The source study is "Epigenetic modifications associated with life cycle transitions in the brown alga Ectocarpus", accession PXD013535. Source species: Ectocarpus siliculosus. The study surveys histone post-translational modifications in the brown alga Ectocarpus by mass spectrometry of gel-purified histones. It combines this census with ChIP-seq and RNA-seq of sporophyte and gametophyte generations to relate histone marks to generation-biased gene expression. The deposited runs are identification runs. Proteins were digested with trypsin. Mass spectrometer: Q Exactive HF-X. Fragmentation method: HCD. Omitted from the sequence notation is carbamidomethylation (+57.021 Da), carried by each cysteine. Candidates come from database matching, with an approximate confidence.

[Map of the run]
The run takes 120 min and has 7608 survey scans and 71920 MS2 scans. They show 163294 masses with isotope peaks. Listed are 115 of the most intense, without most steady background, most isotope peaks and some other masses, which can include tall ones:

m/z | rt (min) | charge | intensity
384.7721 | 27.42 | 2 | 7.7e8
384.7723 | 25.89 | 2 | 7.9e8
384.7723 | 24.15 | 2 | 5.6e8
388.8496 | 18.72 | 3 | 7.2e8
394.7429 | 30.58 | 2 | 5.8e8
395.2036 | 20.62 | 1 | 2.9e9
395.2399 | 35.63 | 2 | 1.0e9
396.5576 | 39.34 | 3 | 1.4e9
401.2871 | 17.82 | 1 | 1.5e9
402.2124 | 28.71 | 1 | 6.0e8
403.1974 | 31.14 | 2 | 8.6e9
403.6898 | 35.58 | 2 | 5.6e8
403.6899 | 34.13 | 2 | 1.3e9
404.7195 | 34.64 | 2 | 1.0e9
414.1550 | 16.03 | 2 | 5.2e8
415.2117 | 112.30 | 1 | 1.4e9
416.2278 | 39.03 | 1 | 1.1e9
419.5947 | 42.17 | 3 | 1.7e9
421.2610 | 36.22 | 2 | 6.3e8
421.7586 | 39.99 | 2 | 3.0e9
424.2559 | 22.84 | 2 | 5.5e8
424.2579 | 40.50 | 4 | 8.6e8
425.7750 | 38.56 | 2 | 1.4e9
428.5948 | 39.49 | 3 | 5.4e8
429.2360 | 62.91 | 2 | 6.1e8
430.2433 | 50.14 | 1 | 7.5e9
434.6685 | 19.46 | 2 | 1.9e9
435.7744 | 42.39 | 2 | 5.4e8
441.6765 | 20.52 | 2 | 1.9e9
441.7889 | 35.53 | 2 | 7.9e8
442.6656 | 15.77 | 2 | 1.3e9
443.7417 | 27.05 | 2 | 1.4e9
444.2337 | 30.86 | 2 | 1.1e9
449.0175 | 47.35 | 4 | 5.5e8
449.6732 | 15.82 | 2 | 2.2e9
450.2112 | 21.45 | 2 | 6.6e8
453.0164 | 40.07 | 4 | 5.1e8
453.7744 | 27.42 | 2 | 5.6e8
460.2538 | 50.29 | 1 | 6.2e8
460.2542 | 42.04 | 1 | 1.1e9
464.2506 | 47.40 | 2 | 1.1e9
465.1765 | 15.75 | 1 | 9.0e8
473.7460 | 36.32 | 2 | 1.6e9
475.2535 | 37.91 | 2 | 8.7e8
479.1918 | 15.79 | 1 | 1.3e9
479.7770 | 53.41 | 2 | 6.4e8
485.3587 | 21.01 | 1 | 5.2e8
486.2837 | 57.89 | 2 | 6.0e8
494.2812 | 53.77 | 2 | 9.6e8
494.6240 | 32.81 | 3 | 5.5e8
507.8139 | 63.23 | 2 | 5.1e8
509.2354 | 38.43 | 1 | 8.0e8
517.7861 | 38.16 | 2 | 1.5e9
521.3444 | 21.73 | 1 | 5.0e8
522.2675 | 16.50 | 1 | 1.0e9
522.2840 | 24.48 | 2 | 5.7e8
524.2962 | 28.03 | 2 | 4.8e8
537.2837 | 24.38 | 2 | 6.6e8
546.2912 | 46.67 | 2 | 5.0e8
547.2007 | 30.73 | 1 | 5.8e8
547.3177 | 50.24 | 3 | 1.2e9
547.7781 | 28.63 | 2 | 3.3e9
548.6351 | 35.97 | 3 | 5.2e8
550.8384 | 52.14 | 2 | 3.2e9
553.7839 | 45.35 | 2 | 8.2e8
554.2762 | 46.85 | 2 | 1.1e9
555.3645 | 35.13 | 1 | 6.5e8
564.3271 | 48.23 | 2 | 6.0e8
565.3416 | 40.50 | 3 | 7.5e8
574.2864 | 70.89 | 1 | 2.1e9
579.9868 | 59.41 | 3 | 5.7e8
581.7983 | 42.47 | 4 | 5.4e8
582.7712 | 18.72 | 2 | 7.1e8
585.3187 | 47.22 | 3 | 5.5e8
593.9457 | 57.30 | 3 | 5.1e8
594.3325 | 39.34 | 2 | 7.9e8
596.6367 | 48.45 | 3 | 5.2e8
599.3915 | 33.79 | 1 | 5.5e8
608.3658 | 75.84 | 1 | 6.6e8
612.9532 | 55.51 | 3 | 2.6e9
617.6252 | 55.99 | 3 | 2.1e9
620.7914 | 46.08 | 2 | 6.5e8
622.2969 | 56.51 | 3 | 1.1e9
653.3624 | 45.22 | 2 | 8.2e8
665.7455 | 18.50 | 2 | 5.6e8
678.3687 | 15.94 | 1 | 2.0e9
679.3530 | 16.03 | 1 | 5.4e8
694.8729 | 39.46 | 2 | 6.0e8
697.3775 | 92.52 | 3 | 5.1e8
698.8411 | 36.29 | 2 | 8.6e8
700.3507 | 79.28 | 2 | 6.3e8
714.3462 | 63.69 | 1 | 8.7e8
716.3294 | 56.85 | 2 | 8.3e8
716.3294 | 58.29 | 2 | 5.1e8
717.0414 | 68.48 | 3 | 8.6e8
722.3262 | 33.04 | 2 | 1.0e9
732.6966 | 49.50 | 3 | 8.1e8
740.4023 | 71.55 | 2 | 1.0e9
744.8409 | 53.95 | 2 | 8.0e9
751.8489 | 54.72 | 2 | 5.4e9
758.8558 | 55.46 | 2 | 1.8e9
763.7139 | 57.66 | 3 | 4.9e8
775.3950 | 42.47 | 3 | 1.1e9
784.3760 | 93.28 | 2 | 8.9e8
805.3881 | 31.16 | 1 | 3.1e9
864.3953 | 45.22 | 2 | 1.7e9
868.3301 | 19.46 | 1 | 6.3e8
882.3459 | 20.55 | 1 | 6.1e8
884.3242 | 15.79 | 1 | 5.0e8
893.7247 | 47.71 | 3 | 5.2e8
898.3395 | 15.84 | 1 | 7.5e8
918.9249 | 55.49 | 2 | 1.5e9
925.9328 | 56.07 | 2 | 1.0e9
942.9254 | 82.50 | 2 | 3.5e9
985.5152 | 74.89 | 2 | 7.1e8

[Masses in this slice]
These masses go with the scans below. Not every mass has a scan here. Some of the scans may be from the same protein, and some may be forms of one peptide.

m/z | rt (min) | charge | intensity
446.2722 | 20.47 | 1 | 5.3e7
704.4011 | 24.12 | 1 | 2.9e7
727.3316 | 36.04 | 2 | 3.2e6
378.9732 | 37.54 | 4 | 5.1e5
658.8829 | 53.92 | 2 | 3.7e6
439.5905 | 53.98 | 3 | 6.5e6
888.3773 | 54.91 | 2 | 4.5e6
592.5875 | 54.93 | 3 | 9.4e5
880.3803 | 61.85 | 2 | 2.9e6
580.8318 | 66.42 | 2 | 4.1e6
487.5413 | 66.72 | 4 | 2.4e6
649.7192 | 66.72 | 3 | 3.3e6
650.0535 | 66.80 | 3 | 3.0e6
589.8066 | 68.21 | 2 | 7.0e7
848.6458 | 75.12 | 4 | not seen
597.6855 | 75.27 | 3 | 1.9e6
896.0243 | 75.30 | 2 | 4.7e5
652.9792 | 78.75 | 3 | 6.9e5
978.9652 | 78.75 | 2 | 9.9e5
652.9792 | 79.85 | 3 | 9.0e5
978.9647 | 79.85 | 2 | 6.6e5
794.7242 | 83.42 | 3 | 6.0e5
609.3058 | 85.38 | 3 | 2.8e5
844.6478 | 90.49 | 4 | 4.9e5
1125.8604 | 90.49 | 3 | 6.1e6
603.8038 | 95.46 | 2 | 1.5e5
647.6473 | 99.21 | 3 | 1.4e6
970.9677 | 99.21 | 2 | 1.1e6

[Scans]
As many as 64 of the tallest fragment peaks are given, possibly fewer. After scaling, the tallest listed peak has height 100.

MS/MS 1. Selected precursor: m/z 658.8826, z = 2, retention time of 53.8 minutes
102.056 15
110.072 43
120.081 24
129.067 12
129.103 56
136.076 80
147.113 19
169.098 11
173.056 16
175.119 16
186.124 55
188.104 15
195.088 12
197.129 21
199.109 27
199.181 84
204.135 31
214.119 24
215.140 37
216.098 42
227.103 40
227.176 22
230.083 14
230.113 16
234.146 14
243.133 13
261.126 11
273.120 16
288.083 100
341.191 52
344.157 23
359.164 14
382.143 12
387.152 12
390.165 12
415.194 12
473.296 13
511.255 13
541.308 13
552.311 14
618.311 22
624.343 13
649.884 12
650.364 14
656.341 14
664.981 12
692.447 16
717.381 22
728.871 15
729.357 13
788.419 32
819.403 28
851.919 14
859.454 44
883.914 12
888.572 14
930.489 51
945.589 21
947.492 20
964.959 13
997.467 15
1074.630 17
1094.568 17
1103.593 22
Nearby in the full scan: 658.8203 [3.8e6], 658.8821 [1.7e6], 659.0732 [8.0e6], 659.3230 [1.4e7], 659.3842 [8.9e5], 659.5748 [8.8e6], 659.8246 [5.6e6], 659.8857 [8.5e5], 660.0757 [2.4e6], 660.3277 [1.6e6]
Sequences that fit:
  ELEGPVLYLKR - fairly high
What each peak is: 102.056 a(1), 136.076 immonium Y, 175.119 y(1), 215.140 a(2), 243.133 b(2), 473.296 y(8)++, 649.884 prec-H2O++, 650.364 prec-NH3++, 692.447 y(5), 888.572 y(7), 945.589 y(8), 1074.630 y(9)
Probable co-eluting peptide: LINTGAAPEYM(ox)AYQFKYDTVHGK [z=4] - 147.113 y(1), 204.135 y(2), 227.176 b(2), 341.191 y(3), 541.308 y(5), 656.341 y(6), 819.403 y(7), 947.492 y(8), 1094.568 y(9)

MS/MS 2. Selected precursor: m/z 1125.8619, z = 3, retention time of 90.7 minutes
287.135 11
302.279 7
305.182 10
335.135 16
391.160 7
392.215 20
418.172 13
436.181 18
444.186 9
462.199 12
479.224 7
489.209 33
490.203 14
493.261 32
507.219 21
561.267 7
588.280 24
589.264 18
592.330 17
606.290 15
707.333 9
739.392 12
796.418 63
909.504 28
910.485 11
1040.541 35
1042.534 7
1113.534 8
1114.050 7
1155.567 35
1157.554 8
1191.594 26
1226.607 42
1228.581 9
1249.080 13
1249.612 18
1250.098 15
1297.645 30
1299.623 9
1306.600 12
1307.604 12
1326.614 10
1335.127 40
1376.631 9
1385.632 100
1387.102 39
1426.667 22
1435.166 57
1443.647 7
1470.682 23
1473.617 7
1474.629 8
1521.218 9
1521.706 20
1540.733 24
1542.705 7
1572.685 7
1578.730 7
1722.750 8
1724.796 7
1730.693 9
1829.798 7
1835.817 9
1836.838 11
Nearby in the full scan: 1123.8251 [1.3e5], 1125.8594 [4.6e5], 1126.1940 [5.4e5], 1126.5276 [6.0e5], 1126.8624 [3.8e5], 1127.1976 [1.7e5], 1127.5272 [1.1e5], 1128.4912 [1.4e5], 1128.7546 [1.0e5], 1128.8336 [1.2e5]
Sequences that fit:
  GYNTAVTGDDGVERDTAINEAADMLGFVTSGTK - high
What each peak is: 287.135 int NTA, 305.182 y(3), 335.135 b(3), 392.215 y(4), 418.172 b(4)-H2O, 436.181 b(4), 479.224 a(5), 489.209 b(5)-H2O, 490.203 b(5)-NH3, 493.261 y(5), 507.219 b(5), 588.280 b(6)-H2O, 589.264 b(6)-NH3, 592.330 y(6), 606.290 b(6), 707.333 b(7), 739.392 y(7), 796.418 y(8), 909.504 y(9), 1040.541 y(10), 1113.534 y(21)++, 1155.567 y(11), 1191.594 y(23)++, 1226.607 y(12), 1249.080 y(24)++, 1297.645 y(13), 1306.600 y(25)++, 1326.614 y(26)-NH3++, 1335.127 y(26)++, 1376.631 y(27)-H2O++, 1385.632 y(27)++, 1426.667 y(14), 1435.166 y(28)++, 1470.682 y(29)++, 1521.218 y(30)++, 1540.733 y(15), 1722.750 b(17), 1835.817 b(18)

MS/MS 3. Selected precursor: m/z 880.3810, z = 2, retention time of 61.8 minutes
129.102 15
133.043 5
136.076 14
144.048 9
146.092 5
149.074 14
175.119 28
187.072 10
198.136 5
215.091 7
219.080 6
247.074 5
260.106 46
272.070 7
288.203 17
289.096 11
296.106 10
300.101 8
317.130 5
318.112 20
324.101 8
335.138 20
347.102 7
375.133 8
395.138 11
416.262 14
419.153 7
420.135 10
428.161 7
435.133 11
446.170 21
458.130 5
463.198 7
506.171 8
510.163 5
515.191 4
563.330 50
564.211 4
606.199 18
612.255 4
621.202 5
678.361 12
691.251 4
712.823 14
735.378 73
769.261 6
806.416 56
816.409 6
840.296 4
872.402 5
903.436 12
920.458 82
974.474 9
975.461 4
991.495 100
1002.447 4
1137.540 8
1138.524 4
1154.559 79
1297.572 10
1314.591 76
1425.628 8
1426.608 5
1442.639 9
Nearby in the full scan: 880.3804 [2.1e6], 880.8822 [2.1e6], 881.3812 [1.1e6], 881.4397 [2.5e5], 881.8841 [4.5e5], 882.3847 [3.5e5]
Sequences that fit:
  ADMQCYANAGDFQLR - high
What each peak is: 133.043 immonium C(cam), 136.076 immonium Y, 175.119 y(1), 187.072 b(2), 219.080 int DM-CO, 247.074 int DM, 260.106 int MQ, 288.203 y(2), 289.096 int QC, 296.106 int CY-CO, 300.101 b(3)-H2O, 318.112 b(3), 324.101 int CY, 375.133 int DMQ, 395.138 int CYA, 416.262 y(3), 420.135 int MQC, 428.161 b(4)-H2O, 446.170 b(4), 563.330 y(4), 606.199 b(5), 678.361 y(5), 712.823 y(12)-H2O++, 735.378 y(6), 769.261 b(6), 806.416 y(7), 840.296 b(7), 903.436 y(8)-NH3, 920.458 y(8), 974.474 y(9)-NH3, 991.495 y(9), 1137.540 y(10)-NH3, 1154.559 y(10), 1297.572 y(11)-NH3, 1314.591 y(11), 1425.628 y(12)-NH3, 1442.639 y(12)

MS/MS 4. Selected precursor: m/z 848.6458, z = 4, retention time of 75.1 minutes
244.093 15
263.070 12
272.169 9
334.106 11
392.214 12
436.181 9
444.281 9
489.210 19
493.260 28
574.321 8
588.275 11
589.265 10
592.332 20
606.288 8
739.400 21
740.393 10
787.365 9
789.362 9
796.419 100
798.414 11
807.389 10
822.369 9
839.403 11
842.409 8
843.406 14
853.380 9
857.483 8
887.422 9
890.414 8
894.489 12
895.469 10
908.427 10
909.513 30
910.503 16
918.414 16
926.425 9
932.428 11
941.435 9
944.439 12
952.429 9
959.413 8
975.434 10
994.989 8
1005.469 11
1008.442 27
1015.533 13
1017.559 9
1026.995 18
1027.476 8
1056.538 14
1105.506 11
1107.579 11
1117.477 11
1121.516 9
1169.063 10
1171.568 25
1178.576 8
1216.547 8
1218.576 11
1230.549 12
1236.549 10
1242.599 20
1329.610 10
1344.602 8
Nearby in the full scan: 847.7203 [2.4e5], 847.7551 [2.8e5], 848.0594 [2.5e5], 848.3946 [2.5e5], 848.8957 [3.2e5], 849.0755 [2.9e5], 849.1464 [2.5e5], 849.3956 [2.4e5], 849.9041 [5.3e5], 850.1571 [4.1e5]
Against scan 2, the neutral mass is about 15.99 Da heavier. Recurring here: scan 2's b(4), b(6), y(4), y(5), y(6), y(7), y(8) and y(9). Moved by the same mass, divided by the ion's charge: that scan's y(10) to 1056.538, y(11) to 1171.568, y(12) to 1242.599, y(21)++ to 1121.516.
Sequences that fit:
  GYNTAVTGDDGVERDTAINEAADM(ox)LGFVTSGTK - fairly high
What each peak is: 244.093 int NE, 263.070 int DM(ox), 334.106 int ADM(ox), 392.214 y(4), 436.181 b(4), 489.210 b(5)-H2O, 493.260 y(5), 574.321 y(6)-H2O, 588.275 b(6)-H2O, 589.265 b(6)-NH3, 592.332 y(6), 606.288 b(6), 739.400 y(7), 796.419 y(8), 853.380 b(17)-NH3++, 909.513 y(9), 918.414 b(18)++, 975.434 b(19)++, 1056.538 y(10), 1121.516 y(21)++, 1171.568 y(11), 1242.599 y(12)

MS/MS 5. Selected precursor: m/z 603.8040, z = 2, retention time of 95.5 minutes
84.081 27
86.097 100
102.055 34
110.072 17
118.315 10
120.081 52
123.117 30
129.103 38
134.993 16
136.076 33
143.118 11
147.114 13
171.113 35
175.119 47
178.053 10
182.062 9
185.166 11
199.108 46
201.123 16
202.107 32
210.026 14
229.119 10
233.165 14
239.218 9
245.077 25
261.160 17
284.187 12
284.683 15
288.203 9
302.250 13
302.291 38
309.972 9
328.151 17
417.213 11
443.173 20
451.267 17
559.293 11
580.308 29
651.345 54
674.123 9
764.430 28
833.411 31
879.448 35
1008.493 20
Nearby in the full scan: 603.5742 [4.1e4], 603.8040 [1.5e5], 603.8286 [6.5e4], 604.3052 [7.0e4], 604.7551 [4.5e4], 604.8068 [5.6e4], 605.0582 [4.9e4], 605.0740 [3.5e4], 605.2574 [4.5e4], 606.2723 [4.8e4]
Sequences that fit:
  (fo)-AVEDLAEYLR - fairly high
What each peak is: 86.097 immonium L/I, 102.055 immonium E, 136.076 immonium Y, 171.113 a(2), 175.119 y(1), 199.108 b(2), 201.123 int VE-CO, 229.119 int VE, 245.077 int ED, 288.203 y(2), 328.151 b(3), 443.173 b(4), 451.267 y(3), 580.308 y(4), 651.345 y(5), 764.430 y(6), 879.448 y(7), 1008.493 y(8)

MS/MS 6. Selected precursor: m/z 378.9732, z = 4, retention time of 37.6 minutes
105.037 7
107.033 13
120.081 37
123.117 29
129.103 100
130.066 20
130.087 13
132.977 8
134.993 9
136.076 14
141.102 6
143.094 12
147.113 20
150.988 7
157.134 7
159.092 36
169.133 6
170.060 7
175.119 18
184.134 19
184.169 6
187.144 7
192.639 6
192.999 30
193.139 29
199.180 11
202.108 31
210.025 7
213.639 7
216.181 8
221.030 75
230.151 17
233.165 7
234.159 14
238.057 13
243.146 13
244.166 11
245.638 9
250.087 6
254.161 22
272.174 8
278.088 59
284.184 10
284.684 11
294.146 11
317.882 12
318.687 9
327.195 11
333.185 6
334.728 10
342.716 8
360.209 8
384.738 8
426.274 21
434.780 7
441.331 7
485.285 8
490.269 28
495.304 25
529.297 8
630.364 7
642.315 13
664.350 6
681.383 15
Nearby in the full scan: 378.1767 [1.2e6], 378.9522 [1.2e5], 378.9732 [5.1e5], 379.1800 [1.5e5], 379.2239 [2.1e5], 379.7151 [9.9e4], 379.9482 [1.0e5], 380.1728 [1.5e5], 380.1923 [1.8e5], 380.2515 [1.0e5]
Sequences that fit: unidentified

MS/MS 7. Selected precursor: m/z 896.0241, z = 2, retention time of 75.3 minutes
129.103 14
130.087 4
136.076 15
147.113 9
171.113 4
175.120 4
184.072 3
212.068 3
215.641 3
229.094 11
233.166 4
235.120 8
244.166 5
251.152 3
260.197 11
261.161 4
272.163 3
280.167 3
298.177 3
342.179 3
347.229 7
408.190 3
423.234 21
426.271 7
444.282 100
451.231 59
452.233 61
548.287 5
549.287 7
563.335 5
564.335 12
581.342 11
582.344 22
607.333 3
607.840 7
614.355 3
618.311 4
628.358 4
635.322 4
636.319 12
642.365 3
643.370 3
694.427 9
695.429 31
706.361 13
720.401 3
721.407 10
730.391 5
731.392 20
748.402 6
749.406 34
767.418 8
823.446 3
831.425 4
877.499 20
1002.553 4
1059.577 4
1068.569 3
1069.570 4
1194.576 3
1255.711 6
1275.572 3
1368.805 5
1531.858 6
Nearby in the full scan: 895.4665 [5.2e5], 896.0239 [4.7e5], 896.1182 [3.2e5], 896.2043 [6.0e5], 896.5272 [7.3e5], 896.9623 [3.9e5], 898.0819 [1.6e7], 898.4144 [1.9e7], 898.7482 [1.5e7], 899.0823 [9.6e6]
Sequences that fit:
  YVVLRELEGPVLYLK - fairly high
What each peak is: 129.103 y(1)-H2O, 130.087 y(1)-NH3, 136.076 immonium Y, 147.113 y(1), 260.197 y(2), 628.358 b(11)++, 1002.553 b(8), 1059.577 b(9), 1255.711 b(11), 1368.805 b(12), 1531.858 b(13)

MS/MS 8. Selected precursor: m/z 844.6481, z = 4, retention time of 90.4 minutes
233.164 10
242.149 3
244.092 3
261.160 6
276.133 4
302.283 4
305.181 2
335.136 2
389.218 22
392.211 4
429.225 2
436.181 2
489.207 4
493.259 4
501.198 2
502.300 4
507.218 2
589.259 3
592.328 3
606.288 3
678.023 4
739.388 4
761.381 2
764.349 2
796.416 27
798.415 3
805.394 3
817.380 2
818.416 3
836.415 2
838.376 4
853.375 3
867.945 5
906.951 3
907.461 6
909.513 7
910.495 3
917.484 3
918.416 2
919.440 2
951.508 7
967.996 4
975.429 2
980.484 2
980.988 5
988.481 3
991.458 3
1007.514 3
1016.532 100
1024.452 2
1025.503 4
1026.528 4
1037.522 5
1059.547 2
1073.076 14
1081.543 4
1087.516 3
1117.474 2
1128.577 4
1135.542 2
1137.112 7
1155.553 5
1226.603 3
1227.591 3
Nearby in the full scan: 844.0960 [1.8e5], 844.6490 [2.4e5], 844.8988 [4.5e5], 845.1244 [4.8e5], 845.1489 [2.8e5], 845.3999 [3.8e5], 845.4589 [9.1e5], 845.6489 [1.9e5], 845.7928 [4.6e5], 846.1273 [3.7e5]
Same neutral mass as scan 2, in a different charge state and at about the same time. The peaks in common include that scan's y(4), y(5), y(6), y(7), y(8), y(9), y(11) and y(12).
Sequences that fit:
  GYNTAVTGDDGVERDTAINEAADMLGFVTSGTK - high
What each peak is: 305.181 y(3), 335.136 b(3), 392.211 y(4), 436.181 b(4), 489.207 b(5)-H2O, 493.259 y(5), 507.218 b(5), 589.259 b(6)-NH3, 592.328 y(6), 606.288 b(6), 739.388 y(7), 764.349 b(8), 796.416 y(8), 818.416 y(16)-H2O++, 853.375 b(17)-NH3++, 909.513 y(9), 918.416 b(18)++, 975.429 b(19)++, 1155.553 y(11), 1226.603 y(12)

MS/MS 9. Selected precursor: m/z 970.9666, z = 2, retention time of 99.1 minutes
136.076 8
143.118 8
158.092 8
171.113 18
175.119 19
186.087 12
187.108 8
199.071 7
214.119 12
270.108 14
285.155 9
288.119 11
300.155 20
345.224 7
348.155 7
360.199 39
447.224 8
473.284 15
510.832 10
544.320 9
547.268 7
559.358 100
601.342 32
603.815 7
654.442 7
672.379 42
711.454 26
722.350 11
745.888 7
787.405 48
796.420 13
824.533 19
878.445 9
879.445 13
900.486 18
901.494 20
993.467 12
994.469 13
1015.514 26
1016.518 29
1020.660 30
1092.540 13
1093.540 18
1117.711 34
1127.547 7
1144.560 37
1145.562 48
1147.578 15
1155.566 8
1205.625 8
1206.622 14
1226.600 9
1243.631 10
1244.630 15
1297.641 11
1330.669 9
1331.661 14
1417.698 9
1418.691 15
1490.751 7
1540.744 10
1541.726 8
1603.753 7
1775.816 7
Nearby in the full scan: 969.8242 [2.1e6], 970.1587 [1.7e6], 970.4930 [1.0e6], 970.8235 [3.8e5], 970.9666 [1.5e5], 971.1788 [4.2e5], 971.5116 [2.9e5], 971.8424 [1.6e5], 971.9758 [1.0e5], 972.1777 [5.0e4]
Against scan 8, the neutral mass is about 1434.64 Da lighter. Shared peaks include scan 8's y(8), y(11) and y(12).
Sequences that fit:
  DTAINEAADMLGFVTSGTK - fairly high
What each peak is: 199.071 b(2)-H2O, 270.108 b(3)-H2O, 288.119 b(3), 796.420 y(8), 1155.566 y(11), 1226.600 y(12), 1297.641 y(13), 1540.744 y(15)

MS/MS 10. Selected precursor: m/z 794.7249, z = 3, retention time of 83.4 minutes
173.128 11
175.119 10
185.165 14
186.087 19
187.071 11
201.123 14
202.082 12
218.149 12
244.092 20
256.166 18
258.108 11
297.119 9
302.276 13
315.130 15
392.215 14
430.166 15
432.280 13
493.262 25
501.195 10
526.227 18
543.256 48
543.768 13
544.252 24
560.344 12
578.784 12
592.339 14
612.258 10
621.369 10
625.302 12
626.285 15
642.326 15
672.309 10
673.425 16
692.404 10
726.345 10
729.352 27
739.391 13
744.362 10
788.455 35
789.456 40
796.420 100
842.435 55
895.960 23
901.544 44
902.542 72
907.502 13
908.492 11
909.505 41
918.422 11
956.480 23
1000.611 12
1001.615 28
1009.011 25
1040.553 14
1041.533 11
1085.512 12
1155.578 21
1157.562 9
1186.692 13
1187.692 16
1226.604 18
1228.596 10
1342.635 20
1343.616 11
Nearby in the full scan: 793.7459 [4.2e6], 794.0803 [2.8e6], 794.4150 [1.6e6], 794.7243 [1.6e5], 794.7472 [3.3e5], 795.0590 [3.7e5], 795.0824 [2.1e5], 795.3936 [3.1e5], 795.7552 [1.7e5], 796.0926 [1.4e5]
Compared with scan 9, this peptide measures about 441.23 Da heavier. The peaks in common include that scan's y(8), y(11) and y(12). Moved by the same mass: scan 9's b(3) to 729.352 (b(7) here).
Sequences that fit:
  GVERDTAINEAADMLGFVTSGTK - high
What each peak is: 258.108 int AAD, 297.119 int NEA-H2O, 315.130 int NEA, 392.215 y(4), 493.262 y(5), 543.256 b(10)++, 578.784 b(11)++, 592.339 y(6), 729.352 b(7), 739.391 y(7), 796.420 y(8), 842.435 b(8), 909.505 y(9), 956.480 b(9), 1040.553 y(10), 1085.512 b(10), 1155.578 y(11), 1226.604 y(12), 1342.635 b(13)

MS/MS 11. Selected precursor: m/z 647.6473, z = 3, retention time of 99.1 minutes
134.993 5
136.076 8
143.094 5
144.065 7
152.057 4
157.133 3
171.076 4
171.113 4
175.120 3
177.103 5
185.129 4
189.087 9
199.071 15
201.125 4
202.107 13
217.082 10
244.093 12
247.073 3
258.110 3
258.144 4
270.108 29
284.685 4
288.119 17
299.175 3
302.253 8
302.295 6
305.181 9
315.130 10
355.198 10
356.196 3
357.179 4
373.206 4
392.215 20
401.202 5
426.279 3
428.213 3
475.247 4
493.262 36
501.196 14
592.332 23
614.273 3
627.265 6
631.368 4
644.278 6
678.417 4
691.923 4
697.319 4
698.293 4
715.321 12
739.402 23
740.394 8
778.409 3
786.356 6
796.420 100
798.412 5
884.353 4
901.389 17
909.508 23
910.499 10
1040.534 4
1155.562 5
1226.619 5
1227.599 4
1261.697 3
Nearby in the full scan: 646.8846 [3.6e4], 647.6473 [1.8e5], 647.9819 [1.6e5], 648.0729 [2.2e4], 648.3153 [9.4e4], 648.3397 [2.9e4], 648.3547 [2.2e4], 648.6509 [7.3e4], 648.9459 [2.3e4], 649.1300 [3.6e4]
Same neutral mass as scan 9, at another charge and at about the same time. The peaks in common include scan 9's b(3), y(8), y(11) and y(12).
Sequences that fit:
  DTAINEAADMLGFVTSGTK - high
What each peak is: 157.133 int AI-CO, 171.113 int LG, 185.129 int AI, 189.087 a(2), 199.071 b(2)-H2O, 201.125 int VT, 217.082 b(2), 244.093 int NE, 247.073 int DM, 258.110 int AAD, 270.108 b(3)-H2O, 288.119 b(3), 305.181 y(3), 315.130 int NEA, 357.179 int INE, 373.206 a(4), 392.215 y(4), 401.202 b(4), 428.213 int AINE, 475.247 y(5)-H2O, 493.262 y(5), 592.332 y(6), 627.265 b(6)-NH3, 644.278 b(6), 697.319 b(7)-H2O, 698.293 b(7)-NH3, 715.321 b(7), 739.402 y(7), 778.409 y(8)-H2O, 786.356 b(8), 796.420 y(8), 884.353 b(9)-NH3, 901.389 b(9), 909.508 y(9), 1040.534 y(10), 1155.562 y(11), 1226.619 y(12)

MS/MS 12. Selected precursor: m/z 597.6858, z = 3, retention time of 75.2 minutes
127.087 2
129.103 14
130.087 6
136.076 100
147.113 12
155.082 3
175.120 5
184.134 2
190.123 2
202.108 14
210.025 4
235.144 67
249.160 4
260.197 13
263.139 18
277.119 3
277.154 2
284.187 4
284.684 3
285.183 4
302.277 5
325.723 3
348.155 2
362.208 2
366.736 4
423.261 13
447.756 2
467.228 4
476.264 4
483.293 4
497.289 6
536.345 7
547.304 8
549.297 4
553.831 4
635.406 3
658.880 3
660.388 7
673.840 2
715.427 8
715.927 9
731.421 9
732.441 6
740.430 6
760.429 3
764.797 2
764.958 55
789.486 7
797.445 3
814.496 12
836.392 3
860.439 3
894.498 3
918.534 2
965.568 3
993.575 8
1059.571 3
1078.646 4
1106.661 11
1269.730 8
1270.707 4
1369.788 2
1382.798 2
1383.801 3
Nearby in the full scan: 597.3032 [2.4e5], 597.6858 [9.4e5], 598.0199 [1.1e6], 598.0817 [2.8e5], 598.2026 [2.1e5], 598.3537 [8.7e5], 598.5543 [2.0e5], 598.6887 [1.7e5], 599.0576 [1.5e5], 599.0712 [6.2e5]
Sequences that fit:
  YVVLRELEGPVLYLK - high
What each peak is: 127.087 int GP-CO, 129.103 y(1)-H2O, 130.087 y(1)-NH3, 136.076 immonium Y, 147.113 y(1), 155.082 int GP, 235.144 a(2), 249.160 int LY-CO, 260.197 y(2), 263.139 b(2), 277.154 int LY, 362.208 b(3), 366.736 y(6)++, 423.261 y(3), 536.345 y(4), 635.406 y(5), 658.880 y(11)++, 715.427 y(12)++, 715.927 y(12)++ 13C, 732.441 a(6), 760.429 b(6), 764.958 y(13)++, 789.486 y(7), 814.496 y(14)++, 918.534 y(8)

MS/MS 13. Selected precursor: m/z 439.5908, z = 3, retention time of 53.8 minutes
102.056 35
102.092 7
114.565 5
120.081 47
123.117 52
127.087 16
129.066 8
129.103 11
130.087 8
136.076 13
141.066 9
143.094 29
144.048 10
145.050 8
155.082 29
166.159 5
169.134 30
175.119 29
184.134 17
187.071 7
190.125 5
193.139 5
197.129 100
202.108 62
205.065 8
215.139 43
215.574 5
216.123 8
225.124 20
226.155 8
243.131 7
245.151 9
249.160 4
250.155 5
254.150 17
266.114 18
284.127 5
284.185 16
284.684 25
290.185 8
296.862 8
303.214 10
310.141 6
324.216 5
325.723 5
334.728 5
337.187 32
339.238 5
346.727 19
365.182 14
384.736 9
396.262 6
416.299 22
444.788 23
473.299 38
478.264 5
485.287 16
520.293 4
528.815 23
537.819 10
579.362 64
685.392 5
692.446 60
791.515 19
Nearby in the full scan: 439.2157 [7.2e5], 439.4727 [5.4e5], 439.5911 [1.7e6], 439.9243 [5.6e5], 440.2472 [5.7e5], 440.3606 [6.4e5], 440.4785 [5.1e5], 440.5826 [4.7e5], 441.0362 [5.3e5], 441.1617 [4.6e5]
Same neutral mass as scan 1, in a different charge state and at about the same time. The peaks in common include scan 1's b(2), y(1), y(5) and y(8)++.
Sequences that fit:
  ELEGPVLYLKR - high
What each peak is: 102.056 a(1), 136.076 immonium Y, 175.119 y(1), 215.139 a(2), 225.124 b(2)-H2O, 243.131 b(2), 254.150 int GPV, 266.114 int EGP-H2O, 284.127 int EGP, 290.185 y(4)++, 303.214 y(2), 346.727 y(5)++, 396.262 y(6)++, 416.299 y(3), 444.788 y(7)++, 473.299 y(8)++, 528.815 y(9)-H2O++, 537.819 y(9)++, 579.362 y(4), 692.446 y(5), 791.515 y(6)

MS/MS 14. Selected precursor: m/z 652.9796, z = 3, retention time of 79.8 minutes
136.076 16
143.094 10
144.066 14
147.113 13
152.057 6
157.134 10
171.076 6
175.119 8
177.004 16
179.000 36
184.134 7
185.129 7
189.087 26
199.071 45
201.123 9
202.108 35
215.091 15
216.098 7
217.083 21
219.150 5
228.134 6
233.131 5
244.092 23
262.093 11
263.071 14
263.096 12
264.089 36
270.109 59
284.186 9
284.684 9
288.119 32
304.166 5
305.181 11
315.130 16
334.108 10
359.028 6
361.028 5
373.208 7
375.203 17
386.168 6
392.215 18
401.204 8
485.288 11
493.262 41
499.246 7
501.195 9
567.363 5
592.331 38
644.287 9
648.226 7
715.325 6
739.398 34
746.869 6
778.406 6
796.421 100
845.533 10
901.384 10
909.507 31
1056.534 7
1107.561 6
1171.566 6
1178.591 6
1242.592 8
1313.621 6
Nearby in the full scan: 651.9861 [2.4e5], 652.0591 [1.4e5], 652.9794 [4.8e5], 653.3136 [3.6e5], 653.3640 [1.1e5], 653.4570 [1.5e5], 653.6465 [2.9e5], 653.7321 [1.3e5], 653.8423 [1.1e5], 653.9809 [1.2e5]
Relative to scan 11, this peptide measures about 16.00 Da heavier. The peaks in common include that scan's b(9), y(3), y(4), y(5), y(6), y(7), y(8) and y(9). Moved by the same mass: that scan's y(10) to 1056.534, y(11) to 1171.566, y(12) to 1242.592.
Sequences that fit:
  DTAINEAADM(ox)LGFVTSGTK - high
What each peak is: 147.113 y(1), 157.134 int AI-CO, 185.129 int AI, 189.087 a(2), 199.071 b(2)-H2O, 201.123 int VT, 216.098 int NE-CO, 217.083 b(2), 228.134 int IN, 244.092 int NE, 263.071 int DM(ox), 270.109 b(3)-H2O, 288.119 b(3), 304.166 int GFV, 305.181 y(3), 315.130 int NEA, 334.108 int ADM(ox), 373.208 a(4), 386.168 int NEAA, 392.215 y(4), 401.204 b(4), 493.262 y(5), 592.331 y(6), 644.287 b(6), 715.325 b(7), 739.398 y(7), 778.406 y(8)-H2O, 796.421 y(8), 901.384 b(9), 909.507 y(9), 1056.534 y(10), 1107.561 y(11)-CH4SO, 1171.566 y(11), 1242.592 y(12), 1313.621 y(13)

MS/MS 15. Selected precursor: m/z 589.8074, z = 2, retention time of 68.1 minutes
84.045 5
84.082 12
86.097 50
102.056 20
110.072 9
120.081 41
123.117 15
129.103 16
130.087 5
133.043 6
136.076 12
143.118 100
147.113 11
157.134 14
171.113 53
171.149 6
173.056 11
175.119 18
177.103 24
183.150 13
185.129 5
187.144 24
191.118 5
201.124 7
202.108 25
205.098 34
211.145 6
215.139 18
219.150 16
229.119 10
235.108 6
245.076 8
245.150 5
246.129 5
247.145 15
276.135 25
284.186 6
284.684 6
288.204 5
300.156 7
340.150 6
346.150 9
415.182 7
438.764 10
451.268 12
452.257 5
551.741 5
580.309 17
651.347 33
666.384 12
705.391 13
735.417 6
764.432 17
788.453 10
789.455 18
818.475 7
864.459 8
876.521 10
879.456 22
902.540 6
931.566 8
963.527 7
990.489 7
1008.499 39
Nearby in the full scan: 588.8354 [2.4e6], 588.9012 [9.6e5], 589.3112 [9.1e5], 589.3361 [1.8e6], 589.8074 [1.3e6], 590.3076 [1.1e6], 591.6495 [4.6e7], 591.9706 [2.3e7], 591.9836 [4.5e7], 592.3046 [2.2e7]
Relative to scan 5, the neutral mass is about 27.99 Da lighter. The peaks in common include that scan's y(1), y(2), y(3), y(4), y(5), y(6), y(7) and y(8). Moved by the same mass: scan 5's b(2) to 171.113, b(3) to 300.156, b(4) to 415.182.
Sequences that fit:
  AVEDLAEYLR - high
What each peak is: 84.045 immonium E-H2O, 86.097 immonium L/I, 102.056 immonium E, 136.076 immonium Y, 143.118 a(2), 157.134 int LA-CO, 171.113 b(2), 175.119 y(1), 185.129 int LA, 201.124 int VE-CO, 229.119 int VE, 245.076 int ED, 288.204 y(2), 300.156 b(3), 415.182 b(4), 451.268 y(3), 580.309 y(4), 651.347 y(5), 764.432 y(6), 879.456 y(7), 990.489 y(8)-H2O, 1008.499 y(8)

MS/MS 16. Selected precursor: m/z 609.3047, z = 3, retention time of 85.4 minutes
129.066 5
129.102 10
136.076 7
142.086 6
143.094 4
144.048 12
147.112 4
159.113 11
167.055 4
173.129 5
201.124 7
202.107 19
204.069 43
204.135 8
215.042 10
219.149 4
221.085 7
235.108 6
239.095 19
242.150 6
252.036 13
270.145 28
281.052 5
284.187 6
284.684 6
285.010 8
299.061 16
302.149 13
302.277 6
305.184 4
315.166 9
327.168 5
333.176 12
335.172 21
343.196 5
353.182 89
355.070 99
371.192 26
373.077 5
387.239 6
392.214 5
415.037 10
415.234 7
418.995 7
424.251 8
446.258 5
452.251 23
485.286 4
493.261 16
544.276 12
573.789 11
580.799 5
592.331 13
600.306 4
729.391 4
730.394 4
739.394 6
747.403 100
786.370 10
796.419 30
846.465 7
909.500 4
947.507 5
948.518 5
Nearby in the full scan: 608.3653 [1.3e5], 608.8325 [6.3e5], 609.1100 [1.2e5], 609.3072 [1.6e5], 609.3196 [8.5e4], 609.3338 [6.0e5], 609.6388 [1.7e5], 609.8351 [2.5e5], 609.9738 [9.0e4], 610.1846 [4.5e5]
Against scan 11, this peptide measures about 115.03 Da lighter. Shared peaks include scan 11's y(3), y(4), y(5), y(6), y(7), y(8) and y(9). Shifted by that mass: that scan's b(7) to 600.306 (b(6) here), b(9) to 786.370 (b(8) here).
Sequences that fit:
  TAINEAADMLGFVTSGTK - fairly high
What each peak is: 129.102 y(1)-H2O, 147.112 y(1), 305.184 y(3), 392.214 y(4), 446.258 y(9)-H2O++, 493.261 y(5), 592.331 y(6), 600.306 b(6), 739.394 y(7), 786.370 b(8), 796.419 y(8), 909.500 y(9)

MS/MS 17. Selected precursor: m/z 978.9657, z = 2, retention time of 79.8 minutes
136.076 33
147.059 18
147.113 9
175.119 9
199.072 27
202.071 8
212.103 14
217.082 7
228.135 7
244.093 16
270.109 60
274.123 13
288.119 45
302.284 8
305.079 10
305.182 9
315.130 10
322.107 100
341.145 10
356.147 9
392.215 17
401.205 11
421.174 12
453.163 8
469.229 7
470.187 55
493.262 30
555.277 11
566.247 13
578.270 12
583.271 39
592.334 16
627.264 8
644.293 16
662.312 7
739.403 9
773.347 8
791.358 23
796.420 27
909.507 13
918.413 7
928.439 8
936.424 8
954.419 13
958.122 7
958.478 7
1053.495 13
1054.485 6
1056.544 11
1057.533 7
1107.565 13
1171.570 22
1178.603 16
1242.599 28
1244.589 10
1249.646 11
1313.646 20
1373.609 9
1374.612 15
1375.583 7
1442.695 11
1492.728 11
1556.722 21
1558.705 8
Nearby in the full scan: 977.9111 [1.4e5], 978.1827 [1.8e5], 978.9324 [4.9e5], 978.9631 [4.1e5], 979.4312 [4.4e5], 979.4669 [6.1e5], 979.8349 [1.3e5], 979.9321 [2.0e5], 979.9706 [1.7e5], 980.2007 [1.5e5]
The same neutral mass as scan 14, in a different charge state and at about the same time. Recurring here: scan 14's y(6), y(7), y(8), y(9), y(10), y(11), y(12) and y(13).
Sequences that fit:
  DTAINEAADM(ox)LGFVTSGTK - high
What each peak is: 147.113 y(1), 199.072 b(2)-H2O, 217.082 b(2), 270.109 b(3)-H2O, 288.119 b(3), 305.182 y(3), 315.130 int NEA, 392.215 y(4), 401.205 b(4), 493.262 y(5), 592.334 y(6), 627.264 b(6)-NH3, 644.293 b(6), 739.403 y(7), 796.420 y(8), 909.507 y(9), 1056.544 y(10), 1107.565 y(11)-CH4SO, 1171.570 y(11), 1178.603 y(12)-CH4SO, 1242.599 y(12), 1249.646 y(13)-CH4SO, 1313.646 y(13), 1442.695 y(14), 1492.728 y(15)-CH4SO, 1556.722 y(15)

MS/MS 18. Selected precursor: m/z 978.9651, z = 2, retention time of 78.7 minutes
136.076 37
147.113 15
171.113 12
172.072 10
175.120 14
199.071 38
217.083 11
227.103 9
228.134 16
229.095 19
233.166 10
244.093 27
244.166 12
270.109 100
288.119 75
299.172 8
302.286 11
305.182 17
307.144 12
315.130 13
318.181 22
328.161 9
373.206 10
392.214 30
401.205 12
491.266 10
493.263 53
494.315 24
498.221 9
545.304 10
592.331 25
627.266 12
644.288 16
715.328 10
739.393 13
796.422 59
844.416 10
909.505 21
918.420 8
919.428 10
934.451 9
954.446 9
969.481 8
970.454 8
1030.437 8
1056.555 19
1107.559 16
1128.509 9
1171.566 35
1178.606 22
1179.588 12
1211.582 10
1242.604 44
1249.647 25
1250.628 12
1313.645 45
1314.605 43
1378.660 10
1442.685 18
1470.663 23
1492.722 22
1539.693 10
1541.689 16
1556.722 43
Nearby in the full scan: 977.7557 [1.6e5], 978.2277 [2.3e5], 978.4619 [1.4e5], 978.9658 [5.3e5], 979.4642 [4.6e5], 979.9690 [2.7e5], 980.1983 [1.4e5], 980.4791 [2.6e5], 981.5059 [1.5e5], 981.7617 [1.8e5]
Same precursor as scan 17. The peaks in common include that scan's y(7), y(8), y(9), y(11), y(12), y(13), y(14) and y(15).
Sequences that fit:
  DTAINEAADM(ox)LGFVTSGTK - high
What each peak is: 147.113 y(1), 171.113 int LG, 199.071 b(2)-H2O, 217.083 b(2), 228.134 int IN, 244.093 int NE, 270.109 b(3)-H2O, 288.119 b(3), 299.172 int AIN, 305.182 y(3), 315.130 int NEA, 318.181 int LGF, 373.206 a(4), 392.214 y(4), 401.205 b(4), 493.263 y(5), 498.221 b(5)-NH3, 592.331 y(6), 627.266 b(6)-NH3, 644.288 b(6), 715.328 b(7), 739.393 y(7), 796.422 y(8), 909.505 y(9), 970.454 prec-NH3++, 1171.566 y(11), 1178.606 y(12)-CH4SO, 1242.604 y(12), 1249.647 y(13)-CH4SO, 1313.645 y(13), 1442.685 y(14), 1492.722 y(15)-CH4SO, 1539.693 y(15)-NH3, 1556.722 y(15)

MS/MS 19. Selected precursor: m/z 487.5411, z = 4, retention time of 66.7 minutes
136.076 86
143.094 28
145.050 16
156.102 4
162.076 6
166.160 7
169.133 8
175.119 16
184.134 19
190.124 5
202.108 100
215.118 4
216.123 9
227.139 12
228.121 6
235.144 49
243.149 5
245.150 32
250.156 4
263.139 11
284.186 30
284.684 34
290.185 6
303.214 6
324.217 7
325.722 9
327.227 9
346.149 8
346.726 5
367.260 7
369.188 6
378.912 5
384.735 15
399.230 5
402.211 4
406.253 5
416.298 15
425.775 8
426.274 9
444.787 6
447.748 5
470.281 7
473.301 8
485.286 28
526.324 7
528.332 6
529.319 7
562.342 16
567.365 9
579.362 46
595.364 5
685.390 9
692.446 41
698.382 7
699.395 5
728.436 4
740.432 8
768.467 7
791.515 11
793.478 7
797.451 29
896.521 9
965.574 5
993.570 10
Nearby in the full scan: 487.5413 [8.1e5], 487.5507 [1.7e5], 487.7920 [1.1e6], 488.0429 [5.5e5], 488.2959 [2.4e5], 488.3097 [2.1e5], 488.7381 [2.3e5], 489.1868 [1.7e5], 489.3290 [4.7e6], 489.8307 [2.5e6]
Against scan 12, this peptide measures about 156.10 Da heavier. Shared peaks include that scan's b(2). Shifted by that mass: that scan's y(1) to 303.214 (y(2) here), y(2) to 416.298 (y(3) here), y(3) to 579.362 (y(4) here), y(4) to 692.446 (y(5) here), y(5) to 791.515 (y(6) here).
Sequences that fit:
  YVVLRELEGPVLYLKR - high
What each peak is: 136.076 immonium Y, 175.119 y(1), 235.144 a(2), 263.139 b(2), 290.185 y(4)++, 303.214 y(2), 346.726 y(5)++, 416.298 y(3), 444.787 y(7)++, 473.301 y(8)++, 529.319 y(13)+++, 562.342 y(14)+++, 579.362 y(4), 595.364 y(15)+++, 692.446 y(5), 791.515 y(6), 793.478 y(13)++

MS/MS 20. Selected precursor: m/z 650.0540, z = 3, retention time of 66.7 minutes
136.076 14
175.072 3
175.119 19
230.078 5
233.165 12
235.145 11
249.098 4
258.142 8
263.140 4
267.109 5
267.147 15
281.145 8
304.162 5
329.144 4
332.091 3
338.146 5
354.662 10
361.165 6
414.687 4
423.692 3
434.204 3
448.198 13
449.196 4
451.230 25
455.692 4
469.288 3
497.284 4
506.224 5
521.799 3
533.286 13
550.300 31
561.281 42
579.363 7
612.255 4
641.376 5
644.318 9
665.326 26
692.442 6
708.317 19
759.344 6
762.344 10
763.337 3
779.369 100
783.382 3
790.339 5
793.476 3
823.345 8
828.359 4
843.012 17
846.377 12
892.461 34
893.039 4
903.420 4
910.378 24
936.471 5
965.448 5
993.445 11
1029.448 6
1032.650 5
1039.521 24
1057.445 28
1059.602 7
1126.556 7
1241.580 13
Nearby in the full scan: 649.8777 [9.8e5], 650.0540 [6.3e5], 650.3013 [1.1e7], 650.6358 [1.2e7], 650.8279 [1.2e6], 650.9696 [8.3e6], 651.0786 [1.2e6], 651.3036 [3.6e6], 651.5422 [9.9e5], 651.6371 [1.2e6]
Sequences that fit:
  YVVLRELEGPVLYLKR with an M+1 precursor - fairly high
What each peak is: 136.076 immonium Y, 175.119 y(1), 235.145 a(2), 263.140 b(2), 579.363 y(4), 692.442 y(5), 793.476 y(13)++, 843.012 y(14)++

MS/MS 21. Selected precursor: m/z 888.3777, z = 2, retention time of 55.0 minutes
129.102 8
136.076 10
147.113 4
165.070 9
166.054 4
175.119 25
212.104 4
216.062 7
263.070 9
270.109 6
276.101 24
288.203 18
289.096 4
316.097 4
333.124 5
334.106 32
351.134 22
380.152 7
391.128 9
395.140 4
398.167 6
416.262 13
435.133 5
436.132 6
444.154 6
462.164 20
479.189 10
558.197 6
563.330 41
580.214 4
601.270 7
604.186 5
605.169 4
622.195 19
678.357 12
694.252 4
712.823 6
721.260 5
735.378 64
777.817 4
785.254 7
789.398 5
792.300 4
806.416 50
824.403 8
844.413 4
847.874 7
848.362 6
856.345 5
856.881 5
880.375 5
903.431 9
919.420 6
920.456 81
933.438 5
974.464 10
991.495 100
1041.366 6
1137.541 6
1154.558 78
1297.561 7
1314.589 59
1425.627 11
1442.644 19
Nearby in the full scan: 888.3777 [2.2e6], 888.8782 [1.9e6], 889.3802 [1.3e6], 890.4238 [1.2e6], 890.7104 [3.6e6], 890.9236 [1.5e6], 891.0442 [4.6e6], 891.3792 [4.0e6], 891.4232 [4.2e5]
Against scan 3, this peptide measures about 15.99 Da heavier. The peaks in common include scan 3's y(5), y(6), y(7), y(8), y(9), y(10), y(11) and y(12). Moved by the same mass: scan 3's b(3) to 334.106, b(4) to 462.164, b(5) to 622.195, b(6) to 785.254.
Sequences that fit:
  ADM(ox)QCYANAGDFQLR - high
What each peak is: 136.076 immonium Y, 175.119 y(1), 263.070 int DM(ox), 270.109 b(3)-CH4SO, 276.101 int M(ox)Q, 288.203 y(2), 289.096 int QC, 316.097 b(3)-H2O, 334.106 b(3), 391.128 int DM(ox)Q, 395.140 int CYA, 398.167 b(4)-CH4SO, 416.262 y(3), 436.132 int M(ox)QC, 444.154 b(4)-H2O, 462.164 b(4), 558.197 b(5)-CH4SO, 563.330 y(4), 604.186 b(5)-H2O, 605.169 b(5)-NH3, 622.195 b(5), 678.357 y(5), 712.823 y(12)-H2O++, 721.260 b(6)-CH4SO, 735.378 y(6), 785.254 b(6), 792.300 b(7)-CH4SO, 806.416 y(7), 903.431 y(8)-NH3, 920.456 y(8), 974.464 y(9)-NH3, 991.495 y(9), 1041.366 b(9), 1137.541 y(10)-NH3, 1154.558 y(10), 1297.561 y(11)-NH3, 1314.589 y(11), 1425.627 y(12)-NH3, 1442.644 y(12)

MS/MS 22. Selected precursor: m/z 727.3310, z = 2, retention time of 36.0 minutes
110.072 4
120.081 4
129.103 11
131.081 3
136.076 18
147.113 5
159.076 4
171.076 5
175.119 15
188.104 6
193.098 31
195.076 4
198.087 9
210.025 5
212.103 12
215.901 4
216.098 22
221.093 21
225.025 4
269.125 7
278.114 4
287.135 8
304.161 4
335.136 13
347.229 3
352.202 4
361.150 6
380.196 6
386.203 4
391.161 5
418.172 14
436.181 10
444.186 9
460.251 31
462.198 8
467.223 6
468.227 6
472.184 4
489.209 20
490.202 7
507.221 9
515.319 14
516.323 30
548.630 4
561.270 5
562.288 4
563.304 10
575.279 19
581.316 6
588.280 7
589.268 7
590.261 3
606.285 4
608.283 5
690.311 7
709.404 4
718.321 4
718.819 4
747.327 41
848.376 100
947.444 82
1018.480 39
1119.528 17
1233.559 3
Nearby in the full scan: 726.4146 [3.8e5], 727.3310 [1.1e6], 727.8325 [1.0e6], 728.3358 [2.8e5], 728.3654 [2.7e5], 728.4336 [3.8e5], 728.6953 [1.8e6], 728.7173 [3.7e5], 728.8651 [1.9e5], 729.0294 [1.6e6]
Against scan 8, this peptide measures about 1921.92 Da lighter. The peaks in common include that scan's b(3), b(4), b(5) and b(6).
Sequences that fit:
  GYNTAVTGDDGVER - high
What each peak is: 131.081 int TG-CO, 136.076 immonium Y, 159.076 int TG, 175.119 y(1), 188.104 int NT-CO, 193.098 a(2), 198.087 int NT-H2O, 216.098 int NT, 221.093 b(2), 278.114 int YN, 287.135 y(2)-NH3, 304.161 y(2), 335.136 b(3), 386.203 y(3)-NH3, 418.172 b(4)-H2O, 436.181 b(4), 460.251 y(4), 489.209 b(5)-H2O, 507.221 b(5), 575.279 y(5), 588.280 b(6)-H2O, 589.268 b(6)-NH3, 606.285 b(6), 608.283 y(12)-H2O++, 690.311 y(6), 718.321 prec-H2O++, 718.819 prec-NH3++, 747.327 y(7), 848.376 y(8), 947.444 y(9), 1018.480 y(10), 1119.528 y(11)

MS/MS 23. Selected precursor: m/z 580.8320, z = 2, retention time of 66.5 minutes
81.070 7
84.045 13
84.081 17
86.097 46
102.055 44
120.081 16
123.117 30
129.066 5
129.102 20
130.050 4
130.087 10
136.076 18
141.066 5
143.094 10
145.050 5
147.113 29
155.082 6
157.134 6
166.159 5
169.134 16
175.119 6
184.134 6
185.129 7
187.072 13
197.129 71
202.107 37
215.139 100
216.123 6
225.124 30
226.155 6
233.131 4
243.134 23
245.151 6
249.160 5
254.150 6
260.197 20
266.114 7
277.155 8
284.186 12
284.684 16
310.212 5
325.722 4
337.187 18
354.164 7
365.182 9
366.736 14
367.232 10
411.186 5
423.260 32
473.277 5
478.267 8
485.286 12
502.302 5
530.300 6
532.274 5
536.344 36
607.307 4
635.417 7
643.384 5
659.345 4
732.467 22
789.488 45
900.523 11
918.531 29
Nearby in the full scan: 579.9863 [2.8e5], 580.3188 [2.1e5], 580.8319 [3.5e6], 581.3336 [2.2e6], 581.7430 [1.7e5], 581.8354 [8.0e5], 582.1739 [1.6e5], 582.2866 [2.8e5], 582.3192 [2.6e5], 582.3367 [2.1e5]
Compared with scan 13, the neutral mass is about 156.10 Da lighter. Recurring here: that scan's b(2). Moved by the same mass: scan 13's y(2) to 147.113 (y(1) here), y(3) to 260.197 (y(2) here), y(4) to 423.260 (y(3) here), y(5) to 536.344 (y(4) here), y(6) to 635.417 (y(5) here).
Sequences that fit:
  ELEGPVLYLK - high
What each peak is: 84.045 immonium E-H2O, 84.081 immonium K-NH3, 86.097 immonium L/I, 102.055 a(1), 129.102 y(1)-H2O, 130.087 y(1)-NH3, 136.076 immonium Y, 147.113 y(1), 155.082 int GP, 169.134 int PV-CO, 187.072 int EG, 197.129 int PV, 215.139 a(2), 225.124 b(2)-H2O, 243.134 b(2), 249.160 int LY-CO, 254.150 int GPV, 260.197 y(2), 277.155 int LY, 310.212 int PVL, 354.164 b(3)-H2O, 366.736 y(6)++, 367.232 int GPVL, 411.186 b(4)-H2O, 423.260 y(3), 473.277 int PVLY, 536.344 y(4), 607.307 b(6)-H2O, 635.417 y(5), 732.467 y(6), 789.488 y(7), 900.523 y(8)-H2O, 918.531 y(8)

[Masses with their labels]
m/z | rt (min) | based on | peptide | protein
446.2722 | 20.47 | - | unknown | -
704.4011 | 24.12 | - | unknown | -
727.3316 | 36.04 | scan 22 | GYNTAVTGDDGVER | PFN1
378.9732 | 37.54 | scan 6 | unknown | -
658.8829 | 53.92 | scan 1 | ELEGPVLYLKR | PFN1
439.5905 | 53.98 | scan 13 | ELEGPVLYLKR | PFN1
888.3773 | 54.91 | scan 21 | ADM(ox)QCYANAGDFQLR | PFN1
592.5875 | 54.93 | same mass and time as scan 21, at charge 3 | ADM(ox)QCYANAGDFQLR | PFN1
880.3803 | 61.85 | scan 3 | ADMQCYANAGDFQLR | PFN1
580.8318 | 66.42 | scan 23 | ELEGPVLYLK | PFN1
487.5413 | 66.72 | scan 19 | YVVLRELEGPVLYLKR | PFN1
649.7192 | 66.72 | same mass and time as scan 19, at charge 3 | YVVLRELEGPVLYLKR | PFN1
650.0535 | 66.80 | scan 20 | YVVLRELEGPVLYLKR with an M+1 precursor | PFN1
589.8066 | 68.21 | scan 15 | AVEDLAEYLR | PFN1
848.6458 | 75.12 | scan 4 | GYNTAVTGDDGVERDTAINEAADM(ox)LGFVTSGTK | PFN1
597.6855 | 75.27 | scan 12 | YVVLRELEGPVLYLK | PFN1
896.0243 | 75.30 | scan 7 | YVVLRELEGPVLYLK | PFN1
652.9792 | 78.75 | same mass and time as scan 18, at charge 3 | DTAINEAADM(ox)LGFVTSGTK | PFN1
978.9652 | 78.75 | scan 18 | DTAINEAADM(ox)LGFVTSGTK | PFN1
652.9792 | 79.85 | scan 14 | DTAINEAADM(ox)LGFVTSGTK | PFN1
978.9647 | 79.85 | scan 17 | DTAINEAADM(ox)LGFVTSGTK | PFN1
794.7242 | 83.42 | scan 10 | GVERDTAINEAADMLGFVTSGTK | PFN1
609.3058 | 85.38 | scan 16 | TAINEAADMLGFVTSGTK | PFN1
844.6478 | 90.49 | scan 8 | GYNTAVTGDDGVERDTAINEAADMLGFVTSGTK | PFN1
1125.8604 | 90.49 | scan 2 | GYNTAVTGDDGVERDTAINEAADMLGFVTSGTK | PFN1
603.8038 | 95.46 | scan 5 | (fo)-AVEDLAEYLR | PFN1
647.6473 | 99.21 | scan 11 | DTAINEAADMLGFVTSGTK | PFN1
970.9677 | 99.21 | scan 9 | DTAINEAADMLGFVTSGTK | PFN1

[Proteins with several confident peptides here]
- Scans 1, 2, 3, 4, 5, 7, 8, 9, 10, 11, 12, 13, 14, 15, 16, 17, 18, 19, 20, 21, 22 and 23: 11 peptides of Profilin (PFN1, D8LT76). These scans cover residues 27-74, 86-101 and 142-151 of its 155 residues.